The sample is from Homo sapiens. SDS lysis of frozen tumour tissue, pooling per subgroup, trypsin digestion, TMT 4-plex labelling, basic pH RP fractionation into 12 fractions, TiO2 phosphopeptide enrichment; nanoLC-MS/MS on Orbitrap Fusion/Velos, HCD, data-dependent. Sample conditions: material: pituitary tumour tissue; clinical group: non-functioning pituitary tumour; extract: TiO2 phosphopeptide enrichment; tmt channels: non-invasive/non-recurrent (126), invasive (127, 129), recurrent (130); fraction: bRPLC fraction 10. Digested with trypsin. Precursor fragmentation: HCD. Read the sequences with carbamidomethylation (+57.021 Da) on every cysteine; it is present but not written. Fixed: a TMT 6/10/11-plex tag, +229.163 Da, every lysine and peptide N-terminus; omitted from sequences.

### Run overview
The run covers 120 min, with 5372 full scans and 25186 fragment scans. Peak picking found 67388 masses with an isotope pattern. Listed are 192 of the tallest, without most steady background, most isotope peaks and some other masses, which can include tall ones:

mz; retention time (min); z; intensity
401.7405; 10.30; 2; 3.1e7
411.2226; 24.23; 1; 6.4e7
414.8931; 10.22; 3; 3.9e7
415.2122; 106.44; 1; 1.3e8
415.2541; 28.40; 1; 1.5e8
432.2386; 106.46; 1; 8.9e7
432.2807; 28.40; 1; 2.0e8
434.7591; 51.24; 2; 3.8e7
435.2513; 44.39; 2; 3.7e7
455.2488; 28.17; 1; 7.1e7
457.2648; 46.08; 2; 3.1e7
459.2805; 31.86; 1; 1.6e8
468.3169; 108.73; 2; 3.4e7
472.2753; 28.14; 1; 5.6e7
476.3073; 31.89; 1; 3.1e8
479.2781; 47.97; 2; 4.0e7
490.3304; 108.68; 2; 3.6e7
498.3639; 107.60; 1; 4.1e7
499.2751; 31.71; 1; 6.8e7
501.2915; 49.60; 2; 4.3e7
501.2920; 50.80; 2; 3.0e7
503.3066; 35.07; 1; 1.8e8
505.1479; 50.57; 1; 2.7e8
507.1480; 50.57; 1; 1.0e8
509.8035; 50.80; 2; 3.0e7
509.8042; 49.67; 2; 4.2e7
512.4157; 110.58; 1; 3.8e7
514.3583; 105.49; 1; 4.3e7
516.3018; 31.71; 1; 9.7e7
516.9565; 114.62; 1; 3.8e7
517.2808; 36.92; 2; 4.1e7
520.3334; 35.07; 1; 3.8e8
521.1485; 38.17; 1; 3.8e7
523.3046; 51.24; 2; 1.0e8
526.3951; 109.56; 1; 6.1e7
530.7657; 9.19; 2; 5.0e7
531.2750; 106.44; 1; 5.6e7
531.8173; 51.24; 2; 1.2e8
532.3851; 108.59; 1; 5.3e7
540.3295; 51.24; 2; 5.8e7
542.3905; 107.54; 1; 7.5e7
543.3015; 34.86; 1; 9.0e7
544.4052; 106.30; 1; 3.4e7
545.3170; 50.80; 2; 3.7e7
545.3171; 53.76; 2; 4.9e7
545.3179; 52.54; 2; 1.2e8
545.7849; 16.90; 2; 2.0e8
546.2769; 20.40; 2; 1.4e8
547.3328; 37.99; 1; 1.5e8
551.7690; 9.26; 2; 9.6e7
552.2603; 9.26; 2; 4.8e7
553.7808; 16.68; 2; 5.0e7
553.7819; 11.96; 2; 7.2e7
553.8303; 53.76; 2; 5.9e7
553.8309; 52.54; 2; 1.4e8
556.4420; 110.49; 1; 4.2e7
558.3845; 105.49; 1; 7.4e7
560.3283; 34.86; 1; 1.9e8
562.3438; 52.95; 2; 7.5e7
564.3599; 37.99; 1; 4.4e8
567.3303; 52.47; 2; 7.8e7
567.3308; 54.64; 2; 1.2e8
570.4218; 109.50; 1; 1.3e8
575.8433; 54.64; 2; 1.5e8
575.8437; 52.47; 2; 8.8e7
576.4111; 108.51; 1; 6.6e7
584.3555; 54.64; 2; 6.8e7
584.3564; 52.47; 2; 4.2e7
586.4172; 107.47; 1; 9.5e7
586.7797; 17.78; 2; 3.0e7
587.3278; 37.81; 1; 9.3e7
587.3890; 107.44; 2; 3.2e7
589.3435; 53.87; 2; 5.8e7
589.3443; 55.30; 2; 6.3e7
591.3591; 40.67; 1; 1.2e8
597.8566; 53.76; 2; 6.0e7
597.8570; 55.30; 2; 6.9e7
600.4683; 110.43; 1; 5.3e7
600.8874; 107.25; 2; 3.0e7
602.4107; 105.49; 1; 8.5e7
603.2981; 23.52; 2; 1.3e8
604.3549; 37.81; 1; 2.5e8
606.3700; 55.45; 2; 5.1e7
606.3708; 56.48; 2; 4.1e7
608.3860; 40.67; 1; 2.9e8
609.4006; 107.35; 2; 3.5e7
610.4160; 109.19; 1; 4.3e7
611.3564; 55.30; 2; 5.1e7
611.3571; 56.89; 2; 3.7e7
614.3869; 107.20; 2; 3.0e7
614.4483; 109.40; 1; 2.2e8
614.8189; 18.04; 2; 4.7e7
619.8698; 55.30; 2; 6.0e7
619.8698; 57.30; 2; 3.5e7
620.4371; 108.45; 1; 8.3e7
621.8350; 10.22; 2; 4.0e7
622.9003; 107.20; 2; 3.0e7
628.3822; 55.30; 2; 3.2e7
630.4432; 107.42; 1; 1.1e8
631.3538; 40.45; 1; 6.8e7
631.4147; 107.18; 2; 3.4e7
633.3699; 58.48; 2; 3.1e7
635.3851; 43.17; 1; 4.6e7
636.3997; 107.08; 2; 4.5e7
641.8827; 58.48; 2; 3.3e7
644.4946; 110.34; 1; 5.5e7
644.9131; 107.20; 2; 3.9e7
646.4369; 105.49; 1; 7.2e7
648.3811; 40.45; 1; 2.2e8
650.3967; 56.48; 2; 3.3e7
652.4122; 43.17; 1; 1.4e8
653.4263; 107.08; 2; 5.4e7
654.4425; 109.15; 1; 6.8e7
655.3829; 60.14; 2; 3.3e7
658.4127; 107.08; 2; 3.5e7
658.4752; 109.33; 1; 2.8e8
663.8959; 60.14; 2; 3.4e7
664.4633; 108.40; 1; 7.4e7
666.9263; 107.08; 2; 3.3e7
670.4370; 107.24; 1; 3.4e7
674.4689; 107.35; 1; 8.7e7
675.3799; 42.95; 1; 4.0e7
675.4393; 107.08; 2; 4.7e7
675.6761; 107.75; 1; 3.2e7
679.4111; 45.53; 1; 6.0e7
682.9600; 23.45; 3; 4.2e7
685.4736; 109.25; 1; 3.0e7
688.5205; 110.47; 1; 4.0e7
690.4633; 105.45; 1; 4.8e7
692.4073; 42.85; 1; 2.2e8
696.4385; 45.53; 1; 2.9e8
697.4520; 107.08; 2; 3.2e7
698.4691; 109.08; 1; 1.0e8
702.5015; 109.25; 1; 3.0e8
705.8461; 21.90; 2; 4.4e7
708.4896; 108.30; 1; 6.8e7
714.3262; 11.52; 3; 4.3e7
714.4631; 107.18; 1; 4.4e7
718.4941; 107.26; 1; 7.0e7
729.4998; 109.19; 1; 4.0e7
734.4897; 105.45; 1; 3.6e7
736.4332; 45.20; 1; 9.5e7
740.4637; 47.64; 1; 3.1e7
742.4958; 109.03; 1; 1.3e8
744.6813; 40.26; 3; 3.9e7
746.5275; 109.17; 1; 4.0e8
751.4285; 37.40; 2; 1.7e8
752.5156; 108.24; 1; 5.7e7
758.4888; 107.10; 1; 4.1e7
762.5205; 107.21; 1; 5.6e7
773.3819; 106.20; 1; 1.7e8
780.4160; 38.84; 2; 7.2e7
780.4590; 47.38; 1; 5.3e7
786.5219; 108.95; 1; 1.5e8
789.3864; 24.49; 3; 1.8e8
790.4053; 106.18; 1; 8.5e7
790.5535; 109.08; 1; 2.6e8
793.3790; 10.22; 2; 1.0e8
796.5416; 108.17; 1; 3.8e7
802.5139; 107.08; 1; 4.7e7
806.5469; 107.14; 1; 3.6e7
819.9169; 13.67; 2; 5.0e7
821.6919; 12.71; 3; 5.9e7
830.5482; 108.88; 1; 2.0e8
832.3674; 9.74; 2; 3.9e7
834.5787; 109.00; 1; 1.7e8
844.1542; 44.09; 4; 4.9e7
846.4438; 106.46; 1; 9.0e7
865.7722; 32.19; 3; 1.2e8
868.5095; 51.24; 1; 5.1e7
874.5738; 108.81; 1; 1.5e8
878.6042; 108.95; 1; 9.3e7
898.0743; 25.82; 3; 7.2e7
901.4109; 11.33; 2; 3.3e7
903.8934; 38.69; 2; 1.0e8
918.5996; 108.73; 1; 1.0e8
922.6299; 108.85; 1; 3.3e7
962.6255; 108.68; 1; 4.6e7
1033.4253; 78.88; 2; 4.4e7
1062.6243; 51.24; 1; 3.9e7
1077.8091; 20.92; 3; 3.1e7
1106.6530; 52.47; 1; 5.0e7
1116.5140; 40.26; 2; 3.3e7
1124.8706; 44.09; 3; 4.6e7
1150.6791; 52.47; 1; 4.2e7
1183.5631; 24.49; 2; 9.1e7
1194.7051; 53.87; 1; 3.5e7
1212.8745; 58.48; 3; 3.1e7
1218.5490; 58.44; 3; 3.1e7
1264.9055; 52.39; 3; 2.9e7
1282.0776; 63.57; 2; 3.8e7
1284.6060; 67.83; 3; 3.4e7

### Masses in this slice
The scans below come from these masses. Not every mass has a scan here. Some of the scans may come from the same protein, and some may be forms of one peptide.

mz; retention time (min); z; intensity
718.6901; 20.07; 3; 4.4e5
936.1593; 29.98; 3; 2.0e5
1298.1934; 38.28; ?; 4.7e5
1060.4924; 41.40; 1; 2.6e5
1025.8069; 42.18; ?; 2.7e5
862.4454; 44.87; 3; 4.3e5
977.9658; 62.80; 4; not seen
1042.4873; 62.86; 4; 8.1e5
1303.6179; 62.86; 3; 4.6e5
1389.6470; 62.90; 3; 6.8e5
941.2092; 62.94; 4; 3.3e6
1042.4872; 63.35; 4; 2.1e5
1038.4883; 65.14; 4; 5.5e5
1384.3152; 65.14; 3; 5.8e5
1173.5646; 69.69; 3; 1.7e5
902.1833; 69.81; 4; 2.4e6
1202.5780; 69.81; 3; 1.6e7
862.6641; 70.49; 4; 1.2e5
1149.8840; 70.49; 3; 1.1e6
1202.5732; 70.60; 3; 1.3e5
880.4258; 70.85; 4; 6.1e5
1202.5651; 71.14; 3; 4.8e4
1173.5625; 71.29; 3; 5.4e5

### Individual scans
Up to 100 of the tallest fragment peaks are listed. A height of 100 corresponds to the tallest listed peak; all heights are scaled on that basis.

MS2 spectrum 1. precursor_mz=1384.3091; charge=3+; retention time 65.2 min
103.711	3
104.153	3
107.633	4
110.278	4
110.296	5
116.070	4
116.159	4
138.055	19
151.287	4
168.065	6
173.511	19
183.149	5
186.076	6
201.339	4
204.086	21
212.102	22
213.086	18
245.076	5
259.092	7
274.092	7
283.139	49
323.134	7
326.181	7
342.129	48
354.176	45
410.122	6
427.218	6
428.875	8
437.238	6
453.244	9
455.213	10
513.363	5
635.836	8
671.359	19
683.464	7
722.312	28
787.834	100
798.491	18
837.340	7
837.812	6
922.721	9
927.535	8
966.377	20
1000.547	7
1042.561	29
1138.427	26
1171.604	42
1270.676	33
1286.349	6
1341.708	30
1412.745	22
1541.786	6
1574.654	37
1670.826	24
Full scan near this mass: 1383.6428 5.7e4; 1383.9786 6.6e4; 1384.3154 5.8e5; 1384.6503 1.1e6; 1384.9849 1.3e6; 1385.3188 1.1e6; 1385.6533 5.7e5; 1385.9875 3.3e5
Interpretation: LGLGIDEDEVAAEEPNAAVPDEIPPLEGDEDASRMEE
How sure: fairly high, 90%
Alternative assignments: none
Protein: Heat shock protein HSP 90-beta (HSP90AB1, P08238)
Fragment annotation: int(PN) at 212.102, int(PD) at 213.086, int(DE) at 245.076, y2-H2O+ at 259.092, int(PNA) at 283.139, int(PDE) at 342.129, int(PNAA) at 354.176, int(EIPP) at 437.238, int(PNAAV) at 453.244, int(PDEI) at 455.213, b3+ at 513.363, b5+ at 683.464, y6+ at 722.312, y14++ at 787.834, b6+ at 798.491, y7+ at 837.340, b7+ at 927.535, y8+ at 966.377, b8+ at 1042.561, y10+ at 1138.427, b9+ at 1171.604, b10+ at 1270.676, b11+ at 1341.708, b12+ at 1412.745, b13+ at 1541.786, y14+ at 1574.654, b14+ at 1670.826

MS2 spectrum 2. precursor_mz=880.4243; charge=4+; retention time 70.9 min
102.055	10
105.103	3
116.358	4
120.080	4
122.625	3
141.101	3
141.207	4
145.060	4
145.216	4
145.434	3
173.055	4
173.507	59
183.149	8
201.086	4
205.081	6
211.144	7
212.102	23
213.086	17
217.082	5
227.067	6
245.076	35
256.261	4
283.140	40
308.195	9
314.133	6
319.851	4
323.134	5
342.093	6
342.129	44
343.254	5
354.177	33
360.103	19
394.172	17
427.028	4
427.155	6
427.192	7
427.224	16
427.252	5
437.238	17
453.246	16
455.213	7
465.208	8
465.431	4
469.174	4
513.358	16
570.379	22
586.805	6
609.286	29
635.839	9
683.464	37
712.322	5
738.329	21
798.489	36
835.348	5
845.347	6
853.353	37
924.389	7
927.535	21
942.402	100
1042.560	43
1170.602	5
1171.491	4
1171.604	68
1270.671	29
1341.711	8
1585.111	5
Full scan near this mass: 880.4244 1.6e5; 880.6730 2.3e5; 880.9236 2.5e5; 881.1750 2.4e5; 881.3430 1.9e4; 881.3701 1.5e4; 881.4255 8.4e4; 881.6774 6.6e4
Relative to scan 1, the neutral mass is about 632.24 Da lighter. Recurring here: that scan's b3+, b5+, b6+, b7+, b8+, b9+, b10+ and b11+. Moved by the same mass: scan 1's y14+ to 942.402 (y9+ here).
Interpretation: LGLGIDEDEVAAEEPNAAVPDEIPPLEGDEDA
How sure: fairly high, 90%
Alternative assignments: none
Protein: Heat shock protein HSP 90-beta (HSP90AB1, P08238)
Fragment annotation: immonium E at 102.055, y2+ at 205.081, int(PNA) at 283.140, int(IPP) at 308.195, int(DED-H2O) at 342.093, int(PDE) at 342.129, b1+ at 343.254, int(PNAA) at 354.177, int(DED) at 360.103, int(EIPP) at 437.238, int(PNAAV) at 453.246, int(PDEI) at 455.213, b3+ at 513.358, b4+ at 570.379, int(PPLEGD) at 609.286, b5+ at 683.464, b6+ at 798.489, y8+ at 845.347, y9-H2O+ at 924.389, b7+ at 927.535, y9+ at 942.402, b8+ at 1042.560, b9+ at 1171.604, b10+ at 1270.671, b11+ at 1341.711

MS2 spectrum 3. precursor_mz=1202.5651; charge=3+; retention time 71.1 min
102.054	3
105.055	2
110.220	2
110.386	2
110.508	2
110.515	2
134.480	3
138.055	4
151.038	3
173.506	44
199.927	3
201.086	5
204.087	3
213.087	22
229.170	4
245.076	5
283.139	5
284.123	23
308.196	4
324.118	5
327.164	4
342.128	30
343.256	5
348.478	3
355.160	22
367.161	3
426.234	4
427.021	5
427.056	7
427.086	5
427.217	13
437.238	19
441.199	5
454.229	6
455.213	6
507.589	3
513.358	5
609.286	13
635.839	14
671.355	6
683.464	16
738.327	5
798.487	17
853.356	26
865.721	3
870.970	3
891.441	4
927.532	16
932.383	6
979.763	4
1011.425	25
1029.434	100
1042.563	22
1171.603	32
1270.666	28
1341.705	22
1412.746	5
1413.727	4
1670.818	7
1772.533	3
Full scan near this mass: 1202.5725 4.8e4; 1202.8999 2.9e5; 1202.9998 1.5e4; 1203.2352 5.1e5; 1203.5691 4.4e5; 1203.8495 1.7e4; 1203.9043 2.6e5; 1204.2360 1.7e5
Compared with scan 2, the neutral mass is about 87.01 Da heavier. Recurring here: that scan's b3+, b5+, b6+, b7+, b8+, b9+, b10+ and b11+.
Interpretation: LGLGIDEDEVAAEEPNAAVPDEIPPLEGDEDAS
How sure: fairly high, 90%
Alternative assignments: none
Protein: Heat shock protein HSP 90-beta (HSP90AB1, P08238)
Fragment annotation: immonium E at 102.054, int(AE) at 201.086, int(PD) at 213.087, int(DE) at 245.076, int(PNA) at 283.139, int(IPP) at 308.196, int(PDE-H2O) at 324.118, int(PDE) at 342.128, b1+ at 343.256, int(EIPP) at 437.238, int(VPDE) at 441.199, int(PDEI) at 455.213, b3+ at 513.358, int(PPLEGD) at 609.286, b5+ at 683.464, b6+ at 798.487, b7+ at 927.532, y9+ at 932.383, y10-H2O+ at 1011.425, y10+ at 1029.434, b8+ at 1042.563, b9+ at 1171.603, b10+ at 1270.666, b11+ at 1341.705, b12+ at 1412.746, b14+ at 1670.818

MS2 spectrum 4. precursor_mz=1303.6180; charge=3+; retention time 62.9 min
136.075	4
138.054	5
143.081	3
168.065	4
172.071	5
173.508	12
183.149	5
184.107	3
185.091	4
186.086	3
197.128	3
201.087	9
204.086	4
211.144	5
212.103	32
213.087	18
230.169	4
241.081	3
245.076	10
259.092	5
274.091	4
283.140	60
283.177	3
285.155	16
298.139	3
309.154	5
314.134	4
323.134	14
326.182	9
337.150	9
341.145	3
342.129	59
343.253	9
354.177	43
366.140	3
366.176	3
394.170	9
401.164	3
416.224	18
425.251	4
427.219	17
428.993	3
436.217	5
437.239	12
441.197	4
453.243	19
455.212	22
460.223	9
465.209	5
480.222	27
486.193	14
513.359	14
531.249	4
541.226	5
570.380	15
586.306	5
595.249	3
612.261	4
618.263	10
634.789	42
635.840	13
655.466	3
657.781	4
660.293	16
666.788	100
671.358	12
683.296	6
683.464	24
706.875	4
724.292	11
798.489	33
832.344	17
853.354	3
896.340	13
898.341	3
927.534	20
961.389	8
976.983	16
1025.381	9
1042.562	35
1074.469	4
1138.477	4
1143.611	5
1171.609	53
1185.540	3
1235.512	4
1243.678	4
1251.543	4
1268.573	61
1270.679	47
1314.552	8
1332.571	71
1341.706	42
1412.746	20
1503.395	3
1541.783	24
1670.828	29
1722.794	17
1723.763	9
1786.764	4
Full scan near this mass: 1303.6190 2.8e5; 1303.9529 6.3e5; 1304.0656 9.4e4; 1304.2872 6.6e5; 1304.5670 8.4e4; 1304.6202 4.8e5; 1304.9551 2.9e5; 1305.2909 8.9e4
Compared with scan 1, this peptide measures about 242.07 Da lighter. Shared peaks include scan 1's b7+, b8+, b9+, b10+, b11+, b12+, b13+ and b14+. Shifted by that mass, divided by the ion's charge: scan 1's y8+ to 724.292 (y6+ here), y10+ to 896.340 (y8+ here), y14+ to 1332.571 (y12+ here), y14++ to 666.788 (y12++ here).
Interpretation: LGLGIDEDEVAAEEPNAAVPDEIPPLEGDEDASRM[+15.9949]
How sure: high, 99%
Alternative assignments: none
Protein: Heat shock protein HSP 90-beta (HSP90AB1, P08238)
Fragment annotation: int(AA) at 143.081, int(IP-CO) at 183.149, int(PN-CO) at 184.107, int(PD-CO) at 185.091, int(NA) at 186.086, int(VP) at 197.128, int(AE) at 201.087, int(IP) at 211.144, int(PN) at 212.103, int(PD) at 213.087, intact tag at 230.169, int(EE-H2O) at 241.081, int(DE) at 245.076, int(EE) at 259.092, int(PNA) at 283.140, int(EPN-H2O) at 323.134, int(EPN) at 341.145, int(PDE) at 342.129, b1+ at 343.253, int(PNAA) at 354.177, int(AAEE) at 401.164, y4-CH4SO+ at 416.224, int(EIPP) at 437.239, int(VPDE) at 441.197, int(PNAAV) at 453.243, int(PDEI) at 455.212, y4+ at 480.222, b3+ at 513.359, y5-CH4SO+ at 531.249, b4+ at 570.380, y5+ at 595.249, y11++ at 618.263, y12-CH4SO++ at 634.789, a5+ at 655.466, y12-H2O++ at 657.781, y6-CH4SO+ at 660.293, y12++ at 666.788, b5+ at 683.464, y6+ at 724.292, b6+ at 798.489, y8-CH4SO+ at 832.344, y8+ at 896.340, b7+ at 927.534, y9-CH4SO+ at 961.389, y9+ at 1025.381, b8+ at 1042.562, y10-CH4SO+ at 1074.469, a9+ at 1143.611, b9+ at 1171.609, y11+ at 1235.512, y12-CH4SO+ at 1268.573, b10+ at 1270.679, y12-H2O+ at 1314.552, y12+ at 1332.571, b11+ at 1341.706, b12+ at 1412.746, b13+ at 1541.783, b14+ at 1670.828, y16+ at 1786.764

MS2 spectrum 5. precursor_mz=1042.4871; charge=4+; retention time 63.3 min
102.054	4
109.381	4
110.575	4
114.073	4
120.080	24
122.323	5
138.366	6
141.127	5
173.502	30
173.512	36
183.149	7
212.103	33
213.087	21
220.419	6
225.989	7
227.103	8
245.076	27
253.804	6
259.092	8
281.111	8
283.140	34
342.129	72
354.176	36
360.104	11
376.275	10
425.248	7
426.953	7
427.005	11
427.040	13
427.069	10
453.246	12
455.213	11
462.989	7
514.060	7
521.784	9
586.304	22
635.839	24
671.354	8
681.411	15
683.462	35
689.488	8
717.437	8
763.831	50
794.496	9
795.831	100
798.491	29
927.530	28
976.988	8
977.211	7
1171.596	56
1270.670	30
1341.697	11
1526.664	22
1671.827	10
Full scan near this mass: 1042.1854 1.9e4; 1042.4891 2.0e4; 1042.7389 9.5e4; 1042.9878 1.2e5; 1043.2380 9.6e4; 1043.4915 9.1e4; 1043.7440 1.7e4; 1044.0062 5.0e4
Interpretation: LGLGIDEDEVAAEEPNAAVPDEIPPLEGDEDASRM[+15.9949]EE
How sure: very low, 35%
Alternative assignments: LGLGIDEDEVAAEEPNAAVPDEIP[+15.9949]PLEGDEDASRMEE (very low, 10%); LGLGIDEDEVAAEEPNAAVPDEIPP[+15.9949]LEGDEDASRMEE (very low, 10%)
The doubt is over which residue is modified.
Protein: Heat shock protein HSP 90-beta (HSP90AB1, P08238), if the peptide is right
Fragment annotation (top candidate): immonium E at 102.054, y2-H2O+ at 259.092, int(PNA) at 283.140, int(PDE) at 342.129, int(PNAA) at 354.176, int(DED) at 360.104, int(PNAAV) at 453.246, int(PDEI) at 455.213, b5+ at 683.462, y14-CH4SO++ at 763.831, y14++ at 795.831, b6+ at 798.491, b7+ at 927.530, b9+ at 1171.596, b10+ at 1270.670, b11+ at 1341.697

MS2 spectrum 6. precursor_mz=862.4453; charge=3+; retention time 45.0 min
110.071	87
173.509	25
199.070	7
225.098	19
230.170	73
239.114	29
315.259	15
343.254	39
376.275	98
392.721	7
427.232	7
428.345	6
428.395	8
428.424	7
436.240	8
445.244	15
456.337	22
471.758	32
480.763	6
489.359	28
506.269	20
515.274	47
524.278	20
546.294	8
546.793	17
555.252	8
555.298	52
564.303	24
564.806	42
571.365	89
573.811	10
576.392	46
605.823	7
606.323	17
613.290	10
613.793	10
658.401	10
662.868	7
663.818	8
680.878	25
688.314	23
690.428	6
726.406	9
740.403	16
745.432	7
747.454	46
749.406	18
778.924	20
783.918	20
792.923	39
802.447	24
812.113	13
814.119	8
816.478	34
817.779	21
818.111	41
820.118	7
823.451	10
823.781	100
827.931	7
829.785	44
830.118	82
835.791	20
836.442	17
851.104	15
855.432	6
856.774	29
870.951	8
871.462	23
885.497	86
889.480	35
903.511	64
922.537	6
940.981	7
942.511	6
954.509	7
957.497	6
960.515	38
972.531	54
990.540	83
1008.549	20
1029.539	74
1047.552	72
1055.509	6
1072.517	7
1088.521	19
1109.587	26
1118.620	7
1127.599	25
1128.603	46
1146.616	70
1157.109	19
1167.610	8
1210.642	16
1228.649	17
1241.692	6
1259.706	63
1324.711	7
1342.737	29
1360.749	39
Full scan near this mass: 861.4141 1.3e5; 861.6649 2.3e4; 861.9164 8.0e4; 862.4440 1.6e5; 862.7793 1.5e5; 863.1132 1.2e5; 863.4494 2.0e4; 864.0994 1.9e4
Interpretation: LIDSSGSASVLTHSSS[+79.9663]GNSLK
How sure: high, 98%
Alternative assignments: none
Protein: Oxysterol-binding protein-related protein 9 (OSBPL9, Q96SU4)
Fragment annotation: immonium H at 110.071, int(HS) at 225.098, intact tag at 230.170, int(TH) at 239.114, a1+ at 315.259, b1+ at 343.254, y1+ at 376.275, a2+ at 428.345, b2+ at 456.337, y2+ at 489.359, y9-H3PO4++ at 564.303, b3+ at 571.365, y3+ at 576.392, y9++ at 613.290, y9++ 13C at 613.793, b4+ at 658.401, y10++ at 663.818, y4+ at 690.428, b13-H2O++ at 740.403, b5+ at 745.432, y5+ at 747.454, b13++ at 749.406, b14-H2O++ at 783.918, b14++ at 792.923, b6+ at 802.447, y6-H3PO4+ at 816.478, p-H3PO4+++ at 829.785, p-H3PO4+++ 13C at 830.118, b15++ at 836.442, p-NH3+++ at 856.774, b16-H3PO4++ at 870.951, b7-H2O+ at 871.462, b7+ at 889.480, y7-H3PO4+ at 903.511, b8-H2O+ at 942.511, b8+ at 960.515, y8-H3PO4+ at 990.540, b9-H2O+ at 1029.539, b9+ at 1047.552, y8+ at 1088.521, a10+ at 1118.620, y9-H3PO4+ at 1127.599, b10-H2O+ at 1128.603, b10+ at 1146.616, y10-H3PO4+ at 1228.649, b11-H2O+ at 1241.692, b11+ at 1259.706, b12-H2O+ at 1342.737, b12+ at 1360.749

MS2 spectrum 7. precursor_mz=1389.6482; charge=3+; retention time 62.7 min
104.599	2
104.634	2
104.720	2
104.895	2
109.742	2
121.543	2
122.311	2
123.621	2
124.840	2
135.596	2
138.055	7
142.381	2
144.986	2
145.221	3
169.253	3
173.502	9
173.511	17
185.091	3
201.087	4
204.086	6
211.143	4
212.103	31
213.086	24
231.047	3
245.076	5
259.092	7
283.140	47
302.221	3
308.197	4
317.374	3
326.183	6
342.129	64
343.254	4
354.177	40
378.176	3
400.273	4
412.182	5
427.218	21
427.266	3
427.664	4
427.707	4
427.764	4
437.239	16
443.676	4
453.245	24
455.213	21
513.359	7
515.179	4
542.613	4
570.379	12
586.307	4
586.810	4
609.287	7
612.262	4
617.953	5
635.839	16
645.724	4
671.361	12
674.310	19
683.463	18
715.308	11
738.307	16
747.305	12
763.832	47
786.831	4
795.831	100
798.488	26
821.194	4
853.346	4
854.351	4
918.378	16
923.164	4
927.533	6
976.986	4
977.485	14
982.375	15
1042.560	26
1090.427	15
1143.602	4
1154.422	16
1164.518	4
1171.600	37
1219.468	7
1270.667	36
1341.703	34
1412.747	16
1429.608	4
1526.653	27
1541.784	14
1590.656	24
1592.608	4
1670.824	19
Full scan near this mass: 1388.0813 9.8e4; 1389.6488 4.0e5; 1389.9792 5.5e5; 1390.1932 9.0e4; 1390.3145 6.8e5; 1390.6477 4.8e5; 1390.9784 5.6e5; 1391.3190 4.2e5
Relative to scan 1, the neutral mass is about 16.02 Da heavier. The peaks in common include that scan's b7+, b8+, b9+, b10+, b11+, b12+, b13+ and b14+. Shifted by that mass, divided by the ion's charge: that scan's y8+ to 982.375, y10+ to 1154.422, y14+ to 1590.656, y14++ to 795.831.
Interpretation: LGLGIDEDEVAAEEPNAAVPDEIPPLEGDEDASRM[+15.9949]EE
How sure: high, 99%
Alternative assignments: none
Protein: Heat shock protein HSP 90-beta (HSP90AB1, P08238)
Fragment annotation: int(PD-CO) at 185.091, int(AE) at 201.087, int(IP) at 211.143, int(PN) at 212.103, int(PD) at 213.086, int(DE) at 245.076, y2-H2O+ at 259.092, int(PNA) at 283.140, int(IPP) at 308.197, int(PDE) at 342.129, b1+ at 343.254, int(PNAA) at 354.177, b2+ at 400.273, int(EPNA) at 412.182, int(EIPP) at 437.239, int(PNAAV) at 453.245, int(PDEI) at 455.213, b3+ at 513.359, b4+ at 570.379, int(PPLEGD) at 609.287, y6-CH4SO+ at 674.310, b5+ at 683.463, y13-CH4SO++ at 715.308, y6+ at 738.307, y13++ at 747.305, y14-CH4SO++ at 763.832, y14-H2O++ at 786.831, y14++ at 795.831, b6+ at 798.488, y8-CH4SO+ at 918.378, b7+ at 927.533, y8+ at 982.375, b8+ at 1042.560, y10-CH4SO+ at 1090.427, a9+ at 1143.602, y10+ at 1154.422, b9+ at 1171.600, y11-CH4SO+ at 1219.468, b10+ at 1270.667, b11+ at 1341.703, b12+ at 1412.747, y13-CH4SO+ at 1429.608, y14-CH4SO+ at 1526.653, b13+ at 1541.784, y14+ at 1590.656, b14+ at 1670.824

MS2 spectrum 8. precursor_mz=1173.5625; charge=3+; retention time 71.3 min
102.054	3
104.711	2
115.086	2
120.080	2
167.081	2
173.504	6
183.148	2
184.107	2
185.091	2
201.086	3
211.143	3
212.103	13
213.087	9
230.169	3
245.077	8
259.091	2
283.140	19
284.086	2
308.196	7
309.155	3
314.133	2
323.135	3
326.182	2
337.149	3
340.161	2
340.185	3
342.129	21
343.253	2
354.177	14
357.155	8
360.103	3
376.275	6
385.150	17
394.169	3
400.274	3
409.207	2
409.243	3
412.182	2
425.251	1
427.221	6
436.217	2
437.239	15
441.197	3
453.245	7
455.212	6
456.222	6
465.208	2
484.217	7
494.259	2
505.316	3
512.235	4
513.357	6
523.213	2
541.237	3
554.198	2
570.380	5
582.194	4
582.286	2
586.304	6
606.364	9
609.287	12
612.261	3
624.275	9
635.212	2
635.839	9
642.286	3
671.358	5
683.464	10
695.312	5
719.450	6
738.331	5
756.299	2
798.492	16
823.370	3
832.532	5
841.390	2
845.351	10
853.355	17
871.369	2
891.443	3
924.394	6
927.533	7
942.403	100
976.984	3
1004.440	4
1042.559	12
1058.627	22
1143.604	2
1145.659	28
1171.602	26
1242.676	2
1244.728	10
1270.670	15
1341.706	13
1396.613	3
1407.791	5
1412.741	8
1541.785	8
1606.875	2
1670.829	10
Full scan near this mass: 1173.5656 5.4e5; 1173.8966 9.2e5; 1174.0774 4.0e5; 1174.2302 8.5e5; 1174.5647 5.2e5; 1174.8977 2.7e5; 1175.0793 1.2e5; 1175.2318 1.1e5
The same neutral mass as scan 2, in a different charge state and at about the same time. Recurring here: scan 2's b6+, b7+, b8+, b9+, b10+, b11+, y8+ and y9+.
Interpretation: LGLGIDEDEVAAEEPNAAVPDEIPPLEGDEDA
How sure: high, 99%
Alternative assignments: none
Protein: Heat shock protein HSP 90-beta (HSP90AB1, P08238)
Fragment annotation: immonium E at 102.054, intact tag at 230.169, int(PNA) at 283.140, int(IPP) at 308.196, int(EIP) at 340.185, int(PDE) at 342.129, b1+ at 343.253, int(PNAA) at 354.177, int(DED) at 360.103, b2+ at 400.274, int(EPNA) at 412.182, int(EIPP) at 437.239, int(VPDE) at 441.197, int(PNAAV) at 453.245, int(PDEI) at 455.212, int(PPLEG) at 494.259, int(PLEGD) at 512.235, b3+ at 513.357, b4+ at 570.380, int(PPLEGD) at 609.287, y6+ at 635.212, b5+ at 683.464, b6+ at 798.492, y8+ at 845.351, y9-H2O+ at 924.394, b7+ at 927.533, y9+ at 942.403, b8+ at 1042.559, a9+ at 1143.604, b9+ at 1171.602, a10+ at 1242.676, b10+ at 1270.670, b11+ at 1341.706, y13+ at 1396.613, b12+ at 1412.741, b13+ at 1541.785, b14+ at 1670.829

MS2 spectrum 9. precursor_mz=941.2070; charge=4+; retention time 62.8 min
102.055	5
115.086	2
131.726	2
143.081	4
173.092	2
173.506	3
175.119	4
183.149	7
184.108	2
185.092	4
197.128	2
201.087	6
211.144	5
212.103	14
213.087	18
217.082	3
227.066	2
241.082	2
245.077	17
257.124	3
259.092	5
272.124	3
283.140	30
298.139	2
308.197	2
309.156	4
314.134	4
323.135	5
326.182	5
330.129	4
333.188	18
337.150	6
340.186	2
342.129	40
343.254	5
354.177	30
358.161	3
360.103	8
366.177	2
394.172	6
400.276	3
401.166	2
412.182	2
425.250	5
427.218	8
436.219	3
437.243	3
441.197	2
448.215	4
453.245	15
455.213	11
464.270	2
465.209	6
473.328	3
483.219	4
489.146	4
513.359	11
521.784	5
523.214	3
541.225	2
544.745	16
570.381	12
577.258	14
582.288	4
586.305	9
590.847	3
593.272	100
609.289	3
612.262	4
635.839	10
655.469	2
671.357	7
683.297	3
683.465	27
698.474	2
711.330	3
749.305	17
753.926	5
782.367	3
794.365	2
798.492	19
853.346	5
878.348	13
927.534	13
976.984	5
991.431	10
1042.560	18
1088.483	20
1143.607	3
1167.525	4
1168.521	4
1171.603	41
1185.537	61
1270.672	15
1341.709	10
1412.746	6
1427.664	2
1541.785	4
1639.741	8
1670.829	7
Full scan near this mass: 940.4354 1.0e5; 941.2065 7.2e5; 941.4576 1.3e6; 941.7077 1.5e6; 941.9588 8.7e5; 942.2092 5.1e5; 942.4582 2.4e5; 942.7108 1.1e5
Against scan 3, the neutral mass is about 156.13 Da heavier. The peaks in common include scan 3's b6+, b7+, b8+, b9+, b10+, b11+, b12+ and b14+. Shifted by that mass: scan 3's y9+ to 1088.483 (y10+ here), y10+ to 1185.537 (y11+ here).
Interpretation: LGLGIDEDEVAAEEPNAAVPDEIPPLEGDEDASR
How sure: high, 99%
Alternative assignments: none
Protein: Heat shock protein HSP 90-beta (HSP90AB1, P08238)
Fragment annotation: immonium E at 102.055, int(AA-CO) at 115.086, int(AA) at 143.081, int(AE-CO) at 173.092, y1+ at 175.119, int(IP-CO) at 183.149, int(PN-CO) at 184.108, int(PD-CO) at 185.092, int(VP) at 197.128, int(AE) at 201.087, int(IP) at 211.144, int(PN) at 212.103, int(PD) at 213.087, int(DE-CO) at 217.082, int(DE-H2O) at 227.066, int(EE-H2O) at 241.082, int(DE) at 245.077, int(NAA) at 257.124, int(EE) at 259.092, int(AAE) at 272.124, int(PNA) at 283.140, int(IPP) at 308.197, int(AEE) at 330.129, y3+ at 333.188, int(EIP) at 340.186, int(PDE) at 342.129, b1+ at 343.254, int(PNAA) at 354.177, int(IDE) at 358.161, int(DED) at 360.103, b2+ at 400.276, int(AAEE) at 401.166, int(EPNA) at 412.182, int(EIPP) at 437.243, int(VPDE) at 441.197, y4+ at 448.215, int(PNAAV) at 453.245, int(PDEI) at 455.213, int(DEDE) at 489.146, b3+ at 513.359, y10++ at 544.745, b4+ at 570.381, y5+ at 577.258, y11++ at 593.272, int(PPLEGD) at 609.289, a5+ at 655.469, b5+ at 683.465, y7+ at 749.305, b6+ at 798.492, y8+ at 878.348, b7+ at 927.534, y9+ at 991.431, b8+ at 1042.560, y10+ at 1088.483, a9+ at 1143.607, y11-H2O+ at 1167.525, y11-NH3+ at 1168.521, b9+ at 1171.603, y11+ at 1185.537, b10+ at 1270.672, b11+ at 1341.709, b12+ at 1412.746, y13+ at 1427.664, b13+ at 1541.785, y15+ at 1639.741, b14+ at 1670.829

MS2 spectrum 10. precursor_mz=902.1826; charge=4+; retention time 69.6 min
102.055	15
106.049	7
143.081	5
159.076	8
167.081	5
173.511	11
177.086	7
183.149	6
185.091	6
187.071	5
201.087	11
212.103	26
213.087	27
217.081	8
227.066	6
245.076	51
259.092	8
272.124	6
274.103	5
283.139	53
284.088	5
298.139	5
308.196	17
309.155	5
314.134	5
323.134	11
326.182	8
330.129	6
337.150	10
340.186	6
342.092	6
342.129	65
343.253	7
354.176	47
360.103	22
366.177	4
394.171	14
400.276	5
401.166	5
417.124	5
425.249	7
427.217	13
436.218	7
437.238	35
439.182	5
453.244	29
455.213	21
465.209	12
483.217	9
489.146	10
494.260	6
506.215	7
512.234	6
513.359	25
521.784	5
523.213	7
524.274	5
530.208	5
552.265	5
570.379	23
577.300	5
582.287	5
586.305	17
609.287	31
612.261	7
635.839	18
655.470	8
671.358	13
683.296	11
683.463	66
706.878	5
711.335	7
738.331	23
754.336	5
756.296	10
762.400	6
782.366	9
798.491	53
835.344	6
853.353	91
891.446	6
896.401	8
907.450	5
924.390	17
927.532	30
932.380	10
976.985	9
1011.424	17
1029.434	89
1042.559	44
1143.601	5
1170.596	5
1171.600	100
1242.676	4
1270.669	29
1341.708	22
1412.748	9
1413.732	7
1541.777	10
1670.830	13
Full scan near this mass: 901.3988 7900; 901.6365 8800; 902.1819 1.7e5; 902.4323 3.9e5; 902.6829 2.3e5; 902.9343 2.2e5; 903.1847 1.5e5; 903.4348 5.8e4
Same neutral mass as scan 3, at another charge, but 2 min earlier. Recurring here: scan 3's b8+, b9+, b10+, b11+, b12+, b14+, y9+ and y10+.
Interpretation: LGLGIDEDEVAAEEPNAAVPDEIPPLEGDEDAS
How sure: high, 99%
Alternative assignments: none
Protein: Heat shock protein HSP 90-beta (HSP90AB1, P08238)
Fragment annotation: immonium E at 102.055, y1+ at 106.049, y2-H2O+ at 159.076, y2+ at 177.086, int(AAE) at 272.124, y3-H2O+ at 274.103, int(PNA) at 283.139, int(IPP) at 308.196, int(AEE) at 330.129, int(EIP) at 340.186, int(DED-H2O) at 342.092, int(PDE) at 342.129, b1+ at 343.253, int(PNAA) at 354.176, int(DED) at 360.103, b2+ at 400.276, int(AAEE) at 401.166, int(GDED) at 417.124, int(EIPP) at 437.238, int(PNAAV) at 453.244, int(PDEI) at 455.213, int(DEDE) at 489.146, int(PPLEG) at 494.260, int(PLEGD) at 512.234, b3+ at 513.359, int(PDEIP) at 552.265, b4+ at 570.379, int(PPLEGD) at 609.287, a5+ at 655.470, b5+ at 683.463, b6+ at 798.491, b7+ at 927.532, y9+ at 932.380, y10-H2O+ at 1011.424, y10+ at 1029.434, b8+ at 1042.559, a9+ at 1143.601, b9+ at 1171.600, a10+ at 1242.676, b10+ at 1270.669, b11+ at 1341.708, b12+ at 1412.748, b13+ at 1541.777, b14+ at 1670.830

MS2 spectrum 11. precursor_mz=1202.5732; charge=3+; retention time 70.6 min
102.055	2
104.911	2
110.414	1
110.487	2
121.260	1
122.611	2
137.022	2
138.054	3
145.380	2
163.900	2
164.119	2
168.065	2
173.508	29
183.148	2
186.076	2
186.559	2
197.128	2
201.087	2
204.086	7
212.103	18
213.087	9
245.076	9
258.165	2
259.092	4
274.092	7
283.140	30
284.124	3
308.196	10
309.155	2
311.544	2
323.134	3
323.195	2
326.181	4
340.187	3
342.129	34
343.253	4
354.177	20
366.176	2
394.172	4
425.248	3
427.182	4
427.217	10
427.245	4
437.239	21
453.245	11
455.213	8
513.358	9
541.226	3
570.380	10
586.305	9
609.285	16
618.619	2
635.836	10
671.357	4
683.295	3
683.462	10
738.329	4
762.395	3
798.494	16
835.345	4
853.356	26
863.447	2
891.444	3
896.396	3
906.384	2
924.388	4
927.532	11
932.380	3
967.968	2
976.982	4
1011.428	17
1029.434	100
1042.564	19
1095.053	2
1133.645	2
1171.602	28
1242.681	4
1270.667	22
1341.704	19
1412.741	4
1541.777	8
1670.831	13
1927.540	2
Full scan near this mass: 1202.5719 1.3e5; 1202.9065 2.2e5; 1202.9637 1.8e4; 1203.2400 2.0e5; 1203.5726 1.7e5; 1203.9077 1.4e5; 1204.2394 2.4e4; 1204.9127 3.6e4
Same neutral mass as scan 10, in a different charge state. Recurring here: that scan's b9+, b10+, b11+, b12+, b13+, b14+, y9+ and y10+.
Interpretation: LGLGIDEDEVAAEEPNAAVPDEIPPLEGDEDAS
How sure: high, 99%
Alternative assignments: none
Protein: Heat shock protein HSP 90-beta (HSP90AB1, P08238)
Fragment annotation: immonium E at 102.055, int(VP) at 197.128, int(AE) at 201.087, int(PN) at 212.103, int(PD) at 213.087, int(DE) at 245.076, int(EE) at 259.092, int(PNA) at 283.140, int(IPP) at 308.196, int(EIP) at 340.187, int(PDE) at 342.129, b1+ at 343.253, int(PNAA) at 354.177, int(AEEP) at 427.182, int(EIPP) at 437.239, int(PNAAV) at 453.245, int(PDEI) at 455.213, b3+ at 513.358, b4+ at 570.380, int(PPLEGD) at 609.285, b5+ at 683.462, b6+ at 798.494, b7+ at 927.532, y9+ at 932.380, y10-H2O+ at 1011.428, y10+ at 1029.434, b8+ at 1042.564, b9+ at 1171.602, a10+ at 1242.681, b10+ at 1270.667, b11+ at 1341.704, b12+ at 1412.741, b13+ at 1541.777, b14+ at 1670.831

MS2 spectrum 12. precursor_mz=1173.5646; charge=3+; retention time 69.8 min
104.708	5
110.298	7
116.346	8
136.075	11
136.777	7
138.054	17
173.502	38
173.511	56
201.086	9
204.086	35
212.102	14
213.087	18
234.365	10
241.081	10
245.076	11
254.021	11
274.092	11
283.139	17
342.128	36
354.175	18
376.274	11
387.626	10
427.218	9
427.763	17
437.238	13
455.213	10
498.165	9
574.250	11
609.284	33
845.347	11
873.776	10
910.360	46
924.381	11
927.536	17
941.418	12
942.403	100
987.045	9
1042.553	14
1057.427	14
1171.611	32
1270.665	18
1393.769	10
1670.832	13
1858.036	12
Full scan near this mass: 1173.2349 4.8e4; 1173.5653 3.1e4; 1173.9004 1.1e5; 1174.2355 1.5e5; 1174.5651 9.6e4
The same neutral mass as scan 2, at another charge. Shared peaks include scan 2's b7+, b8+, b9+, b10+, y8+ and y9+.
Interpretation: LGLGIDEDEVAAEEPNAAVPDEIPPLEGDEDA
How sure: low, 60%
Alternative assignments: none
Protein: Heat shock protein HSP 90-beta (HSP90AB1, P08238), if the peptide is right
Fragment annotation: int(PNA) at 283.139, int(PDE) at 342.128, int(PNAA) at 354.175, int(EIPP) at 437.238, int(PDEI) at 455.213, int(PPLEGD) at 609.284, y8+ at 845.347, y9-H2O+ at 924.381, b7+ at 927.536, y9+ at 942.403, b8+ at 1042.553, b9+ at 1171.611, b10+ at 1270.665, b14+ at 1670.832

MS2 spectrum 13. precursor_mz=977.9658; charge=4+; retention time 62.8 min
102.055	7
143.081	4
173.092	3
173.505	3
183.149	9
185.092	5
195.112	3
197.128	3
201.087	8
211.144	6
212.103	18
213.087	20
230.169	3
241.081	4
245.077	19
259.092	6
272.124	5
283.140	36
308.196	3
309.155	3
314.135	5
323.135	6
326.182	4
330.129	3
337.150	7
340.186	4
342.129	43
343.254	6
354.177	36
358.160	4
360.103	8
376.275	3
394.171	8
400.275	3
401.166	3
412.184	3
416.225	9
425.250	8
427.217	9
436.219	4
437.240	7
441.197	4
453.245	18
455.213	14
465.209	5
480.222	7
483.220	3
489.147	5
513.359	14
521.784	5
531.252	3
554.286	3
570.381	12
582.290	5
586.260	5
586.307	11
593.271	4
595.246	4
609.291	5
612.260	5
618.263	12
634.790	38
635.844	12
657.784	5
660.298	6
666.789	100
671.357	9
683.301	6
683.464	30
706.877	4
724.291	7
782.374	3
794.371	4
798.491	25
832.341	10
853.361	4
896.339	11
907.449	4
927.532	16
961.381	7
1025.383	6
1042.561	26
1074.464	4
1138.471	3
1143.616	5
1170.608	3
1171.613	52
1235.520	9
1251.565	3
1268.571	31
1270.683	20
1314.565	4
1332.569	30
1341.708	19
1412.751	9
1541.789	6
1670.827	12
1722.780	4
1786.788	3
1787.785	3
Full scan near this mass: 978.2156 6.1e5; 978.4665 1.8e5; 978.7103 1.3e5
The same neutral mass as scan 4, in a different charge state and at about the same time. The peaks in common include scan 4's y6+, y8+, y9+, y11+, y11++, y12+, y12++ and y16+.
Interpretation: LGLGIDEDEVAAEEPNAAVPDEIPPLEGDEDASRM[+15.9949]
How sure: high, 99%
Alternative assignments: none
Protein: Heat shock protein HSP 90-beta (HSP90AB1, P08238)
Fragment annotation: immonium E at 102.055, int(AA) at 143.081, int(AE-CO) at 173.092, int(IP-CO) at 183.149, int(PD-CO) at 185.092, int(PP) at 195.112, int(VP) at 197.128, int(AE) at 201.087, int(IP) at 211.144, int(PN) at 212.103, int(PD) at 213.087, intact tag at 230.169, int(EE-H2O) at 241.081, int(DE) at 245.077, int(EE) at 259.092, int(AAE) at 272.124, int(PNA) at 283.140, int(IPP) at 308.196, int(AEE) at 330.129, int(EIP) at 340.186, int(PDE) at 342.129, b1+ at 343.254, int(PNAA) at 354.177, int(IDE) at 358.160, int(DED) at 360.103, b2+ at 400.275, int(AAEE) at 401.166, int(EPNA) at 412.184, y4-CH4SO+ at 416.225, int(EIPP) at 437.240, int(VPDE) at 441.197, int(PNAAV) at 453.245, int(PDEI) at 455.213, y4+ at 480.222, int(DEDE) at 489.147, b3+ at 513.359, y5-CH4SO+ at 531.252, b4+ at 570.381, y5+ at 595.246, int(PPLEGD) at 609.291, y11++ at 618.263, y12-CH4SO++ at 634.790, y12-H2O++ at 657.784, y6-CH4SO+ at 660.298, y12++ at 666.789, b5+ at 683.464, y6+ at 724.291, b6+ at 798.491, y8-CH4SO+ at 832.341, y8+ at 896.339, b7+ at 927.532, y9-CH4SO+ at 961.381, y9+ at 1025.383, b8+ at 1042.561, y10-CH4SO+ at 1074.464, y10+ at 1138.471, b9+ at 1171.613, y11+ at 1235.520, y12-CH4SO+ at 1268.571, b10+ at 1270.683, y12-H2O+ at 1314.565, y12+ at 1332.569, b11+ at 1341.708, b12+ at 1412.751, b13+ at 1541.789, b14+ at 1670.827, y16-CH4SO+ at 1722.780, y16+ at 1786.788, y16+ 13C at 1787.785

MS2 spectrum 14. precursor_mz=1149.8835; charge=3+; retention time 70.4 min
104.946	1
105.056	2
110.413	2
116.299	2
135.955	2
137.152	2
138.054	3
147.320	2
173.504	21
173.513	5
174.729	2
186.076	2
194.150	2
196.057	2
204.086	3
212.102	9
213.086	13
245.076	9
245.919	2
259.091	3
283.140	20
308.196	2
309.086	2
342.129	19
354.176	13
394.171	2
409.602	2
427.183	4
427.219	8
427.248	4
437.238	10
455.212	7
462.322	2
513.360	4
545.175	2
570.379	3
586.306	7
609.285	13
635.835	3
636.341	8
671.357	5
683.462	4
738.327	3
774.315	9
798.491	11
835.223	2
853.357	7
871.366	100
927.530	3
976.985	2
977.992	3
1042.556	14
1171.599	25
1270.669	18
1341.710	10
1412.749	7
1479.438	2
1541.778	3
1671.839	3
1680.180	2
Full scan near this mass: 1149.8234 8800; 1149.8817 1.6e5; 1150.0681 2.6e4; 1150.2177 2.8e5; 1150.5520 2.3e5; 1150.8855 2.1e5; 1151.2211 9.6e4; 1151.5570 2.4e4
Compared with scan 8, this peptide measures about 71.04 Da lighter. Recurring here: scan 8's b6+, b7+, b8+, b9+, b10+, b11+, b12+ and b13+. Shifted by that mass: scan 8's y8+ to 774.315 (y7+ here), y9+ to 871.366 (y8+ here).
Interpretation: LGLGIDEDEVAAEEPNAAVPDEIPPLEGDED
How sure: fairly high, 90%
Alternative assignments: none
Protein: Heat shock protein HSP 90-beta (HSP90AB1, P08238)
Fragment annotation: int(PN) at 212.102, int(PD) at 213.086, y2-H2O+ at 245.076, int(EE) at 259.091, int(PNA) at 283.140, int(IPP) at 308.196, int(PDE) at 342.129, int(PNAA) at 354.176, int(AEEP) at 427.183, int(EIPP) at 437.238, int(PDEI) at 455.212, b3+ at 513.360, b4+ at 570.379, int(PPLEGD) at 609.285, b5+ at 683.462, y7+ at 774.315, b6+ at 798.491, y8-H2O+ at 853.357, y8+ at 871.366, b7+ at 927.530, b8+ at 1042.556, b9+ at 1171.599, b10+ at 1270.669, b11+ at 1341.710, b12+ at 1412.749, b13+ at 1541.778

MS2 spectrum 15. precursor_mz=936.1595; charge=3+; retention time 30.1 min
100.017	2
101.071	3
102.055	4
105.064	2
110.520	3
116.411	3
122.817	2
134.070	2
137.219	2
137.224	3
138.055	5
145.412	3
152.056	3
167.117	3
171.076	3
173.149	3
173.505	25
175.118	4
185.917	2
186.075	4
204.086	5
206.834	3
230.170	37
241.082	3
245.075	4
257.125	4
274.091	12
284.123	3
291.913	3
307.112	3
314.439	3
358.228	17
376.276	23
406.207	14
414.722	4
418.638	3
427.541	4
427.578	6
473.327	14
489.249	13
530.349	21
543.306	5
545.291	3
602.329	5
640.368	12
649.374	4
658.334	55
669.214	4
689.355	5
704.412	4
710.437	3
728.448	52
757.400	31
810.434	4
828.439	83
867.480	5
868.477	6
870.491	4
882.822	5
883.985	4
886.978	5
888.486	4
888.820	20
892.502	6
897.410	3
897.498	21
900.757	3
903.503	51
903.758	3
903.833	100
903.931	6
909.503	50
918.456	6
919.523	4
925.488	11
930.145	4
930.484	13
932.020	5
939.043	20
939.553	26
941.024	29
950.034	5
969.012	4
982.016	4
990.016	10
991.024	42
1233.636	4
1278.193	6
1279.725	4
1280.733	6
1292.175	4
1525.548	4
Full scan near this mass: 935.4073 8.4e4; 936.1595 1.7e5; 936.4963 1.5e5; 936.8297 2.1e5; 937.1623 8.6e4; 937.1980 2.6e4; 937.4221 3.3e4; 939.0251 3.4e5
Interpretation: QGQDVAPPPNPVPQRTS[+79.9663]PTGPK
How sure: fairly high, 95%
Alternative assignments: none
Protein: Isoform 2 of Microtubule-associated protein RP/EB family member 3 (MAPRE3, Q9UPY8-2)
Fragment annotation: immonium Q at 101.071, intact tag at 230.170, b1+ at 358.228, y1+ at 376.276, int(PPPN) at 406.207, y2+ at 473.327, y3+ at 530.349, b3+ at 543.306, int(PPPNPV) at 602.329, y10-H3PO4++ at 640.368, b4+ at 658.334, y10++ at 689.355, y5-H2O+ at 710.437, y5+ at 728.448, b5+ at 757.400, b6-H2O+ at 810.434, b6+ at 828.439, y15-H3PO4++ at 892.502, a7+ at 897.498, p-H3PO4+++ at 903.503, p-H3PO4+++ 13C at 903.833, b7+ at 925.488, p-H2O+++ at 930.145, p-NH3+++ at 930.484, y16-H3PO4++ at 941.024, y16++ at 990.016, b17-H3PO4++ at 991.024, b10+ at 1233.636, y10-H3PO4+ at 1279.725, y10-H3PO4+ 13C at 1280.733

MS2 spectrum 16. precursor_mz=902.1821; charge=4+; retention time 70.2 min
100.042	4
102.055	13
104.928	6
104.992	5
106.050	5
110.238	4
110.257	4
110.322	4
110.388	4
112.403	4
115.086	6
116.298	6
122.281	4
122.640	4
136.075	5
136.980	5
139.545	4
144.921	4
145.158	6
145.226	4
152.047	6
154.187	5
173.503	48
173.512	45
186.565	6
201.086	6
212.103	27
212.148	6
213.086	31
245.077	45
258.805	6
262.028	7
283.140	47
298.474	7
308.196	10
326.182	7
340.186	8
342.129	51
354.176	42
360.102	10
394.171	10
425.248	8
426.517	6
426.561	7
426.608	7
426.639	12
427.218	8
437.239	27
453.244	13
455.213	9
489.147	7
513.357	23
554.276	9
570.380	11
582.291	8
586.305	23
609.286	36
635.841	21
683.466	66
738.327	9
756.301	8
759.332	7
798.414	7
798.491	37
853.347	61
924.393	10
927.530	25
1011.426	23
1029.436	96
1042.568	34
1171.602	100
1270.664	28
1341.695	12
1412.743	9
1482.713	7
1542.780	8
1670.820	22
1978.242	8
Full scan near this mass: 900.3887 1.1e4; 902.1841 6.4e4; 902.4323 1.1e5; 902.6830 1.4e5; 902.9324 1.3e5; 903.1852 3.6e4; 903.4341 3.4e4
Same neutral mass as scan 11, in a different charge state and at about the same time. The peaks in common include scan 11's b7+, b8+, b9+, b10+, b11+, b12+, b14+ and y10+.
Interpretation: LGLGIDEDEVAAEEPNAAVPDEIPPLEGDEDAS
How sure: fairly high, 90%
Alternative assignments: none
Protein: Heat shock protein HSP 90-beta (HSP90AB1, P08238)
Fragment annotation: immonium E at 102.055, y1+ at 106.050, int(PNA) at 283.140, int(IPP) at 308.196, int(EIP) at 340.186, int(PDE) at 342.129, int(PNAA) at 354.176, int(DED) at 360.102, int(EIPP) at 437.239, int(PNAAV) at 453.244, int(PDEI) at 455.213, int(DEDE) at 489.147, b3+ at 513.357, b4+ at 570.380, int(PPLEGD) at 609.286, b5+ at 683.466, b6+ at 798.491, b7+ at 927.530, y10-H2O+ at 1011.426, y10+ at 1029.436, b8+ at 1042.568, b9+ at 1171.602, b10+ at 1270.664, b11+ at 1341.695, b12+ at 1412.743, b14+ at 1670.820

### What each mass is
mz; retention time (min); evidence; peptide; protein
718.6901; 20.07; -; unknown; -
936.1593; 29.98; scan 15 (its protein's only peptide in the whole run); QGQDVAPPPNPVPQRTS[+79.9663]PTGPK; MAPRE3 (rests on one peptide)
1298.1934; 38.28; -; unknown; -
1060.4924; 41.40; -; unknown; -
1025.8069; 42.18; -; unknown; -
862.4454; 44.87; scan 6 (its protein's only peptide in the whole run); LIDSSGSASVLTHSSS[+79.9663]GNSLK; OSBPL9 (rests on one peptide)
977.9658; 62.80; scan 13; LGLGIDEDEVAAEEPNAAVPDEIPPLEGDEDASRM[+15.9949]; HSP90AB1
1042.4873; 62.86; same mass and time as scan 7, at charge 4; LGLGIDEDEVAAEEPNAAVPDEIPPLEGDEDASRM[+15.9949]EE; HSP90AB1
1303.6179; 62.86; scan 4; LGLGIDEDEVAAEEPNAAVPDEIPPLEGDEDASRM[+15.9949]; HSP90AB1
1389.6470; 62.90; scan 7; LGLGIDEDEVAAEEPNAAVPDEIPPLEGDEDASRM[+15.9949]EE; HSP90AB1
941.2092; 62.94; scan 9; LGLGIDEDEVAAEEPNAAVPDEIPPLEGDEDASR; HSP90AB1
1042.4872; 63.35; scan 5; LGLGIDEDEVAAEEPNAAVPDEIPPLEGDEDASRM[+15.9949]EE (only a guess); HSP90AB1, if the peptide is right
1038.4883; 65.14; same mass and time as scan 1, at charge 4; LGLGIDEDEVAAEEPNAAVPDEIPPLEGDEDASRMEE; HSP90AB1
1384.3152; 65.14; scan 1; LGLGIDEDEVAAEEPNAAVPDEIPPLEGDEDASRMEE; HSP90AB1
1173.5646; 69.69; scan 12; LGLGIDEDEVAAEEPNAAVPDEIPPLEGDEDA (uncertain); HSP90AB1, if the peptide is right
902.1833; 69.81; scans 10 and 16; LGLGIDEDEVAAEEPNAAVPDEIPPLEGDEDAS; HSP90AB1
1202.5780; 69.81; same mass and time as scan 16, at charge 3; LGLGIDEDEVAAEEPNAAVPDEIPPLEGDEDAS; HSP90AB1
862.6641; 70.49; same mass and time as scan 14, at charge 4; LGLGIDEDEVAAEEPNAAVPDEIPPLEGDED; HSP90AB1
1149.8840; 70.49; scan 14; LGLGIDEDEVAAEEPNAAVPDEIPPLEGDED; HSP90AB1
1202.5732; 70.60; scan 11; LGLGIDEDEVAAEEPNAAVPDEIPPLEGDEDAS; HSP90AB1
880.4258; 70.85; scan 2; LGLGIDEDEVAAEEPNAAVPDEIPPLEGDEDA; HSP90AB1
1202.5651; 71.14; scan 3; LGLGIDEDEVAAEEPNAAVPDEIPPLEGDEDAS; HSP90AB1
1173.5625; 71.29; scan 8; LGLGIDEDEVAAEEPNAAVPDEIPPLEGDEDA; HSP90AB1

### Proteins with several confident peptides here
- Scans 1, 2, 3, 4, 7, 8, 9, 10, 11, 13, 14 and 16: 6 peptides of Heat shock protein HSP 90-beta (HSP90AB1, P08238). These scans cover residues 686-722 of its 724 residues. Scans 5 and 12 may belong here too.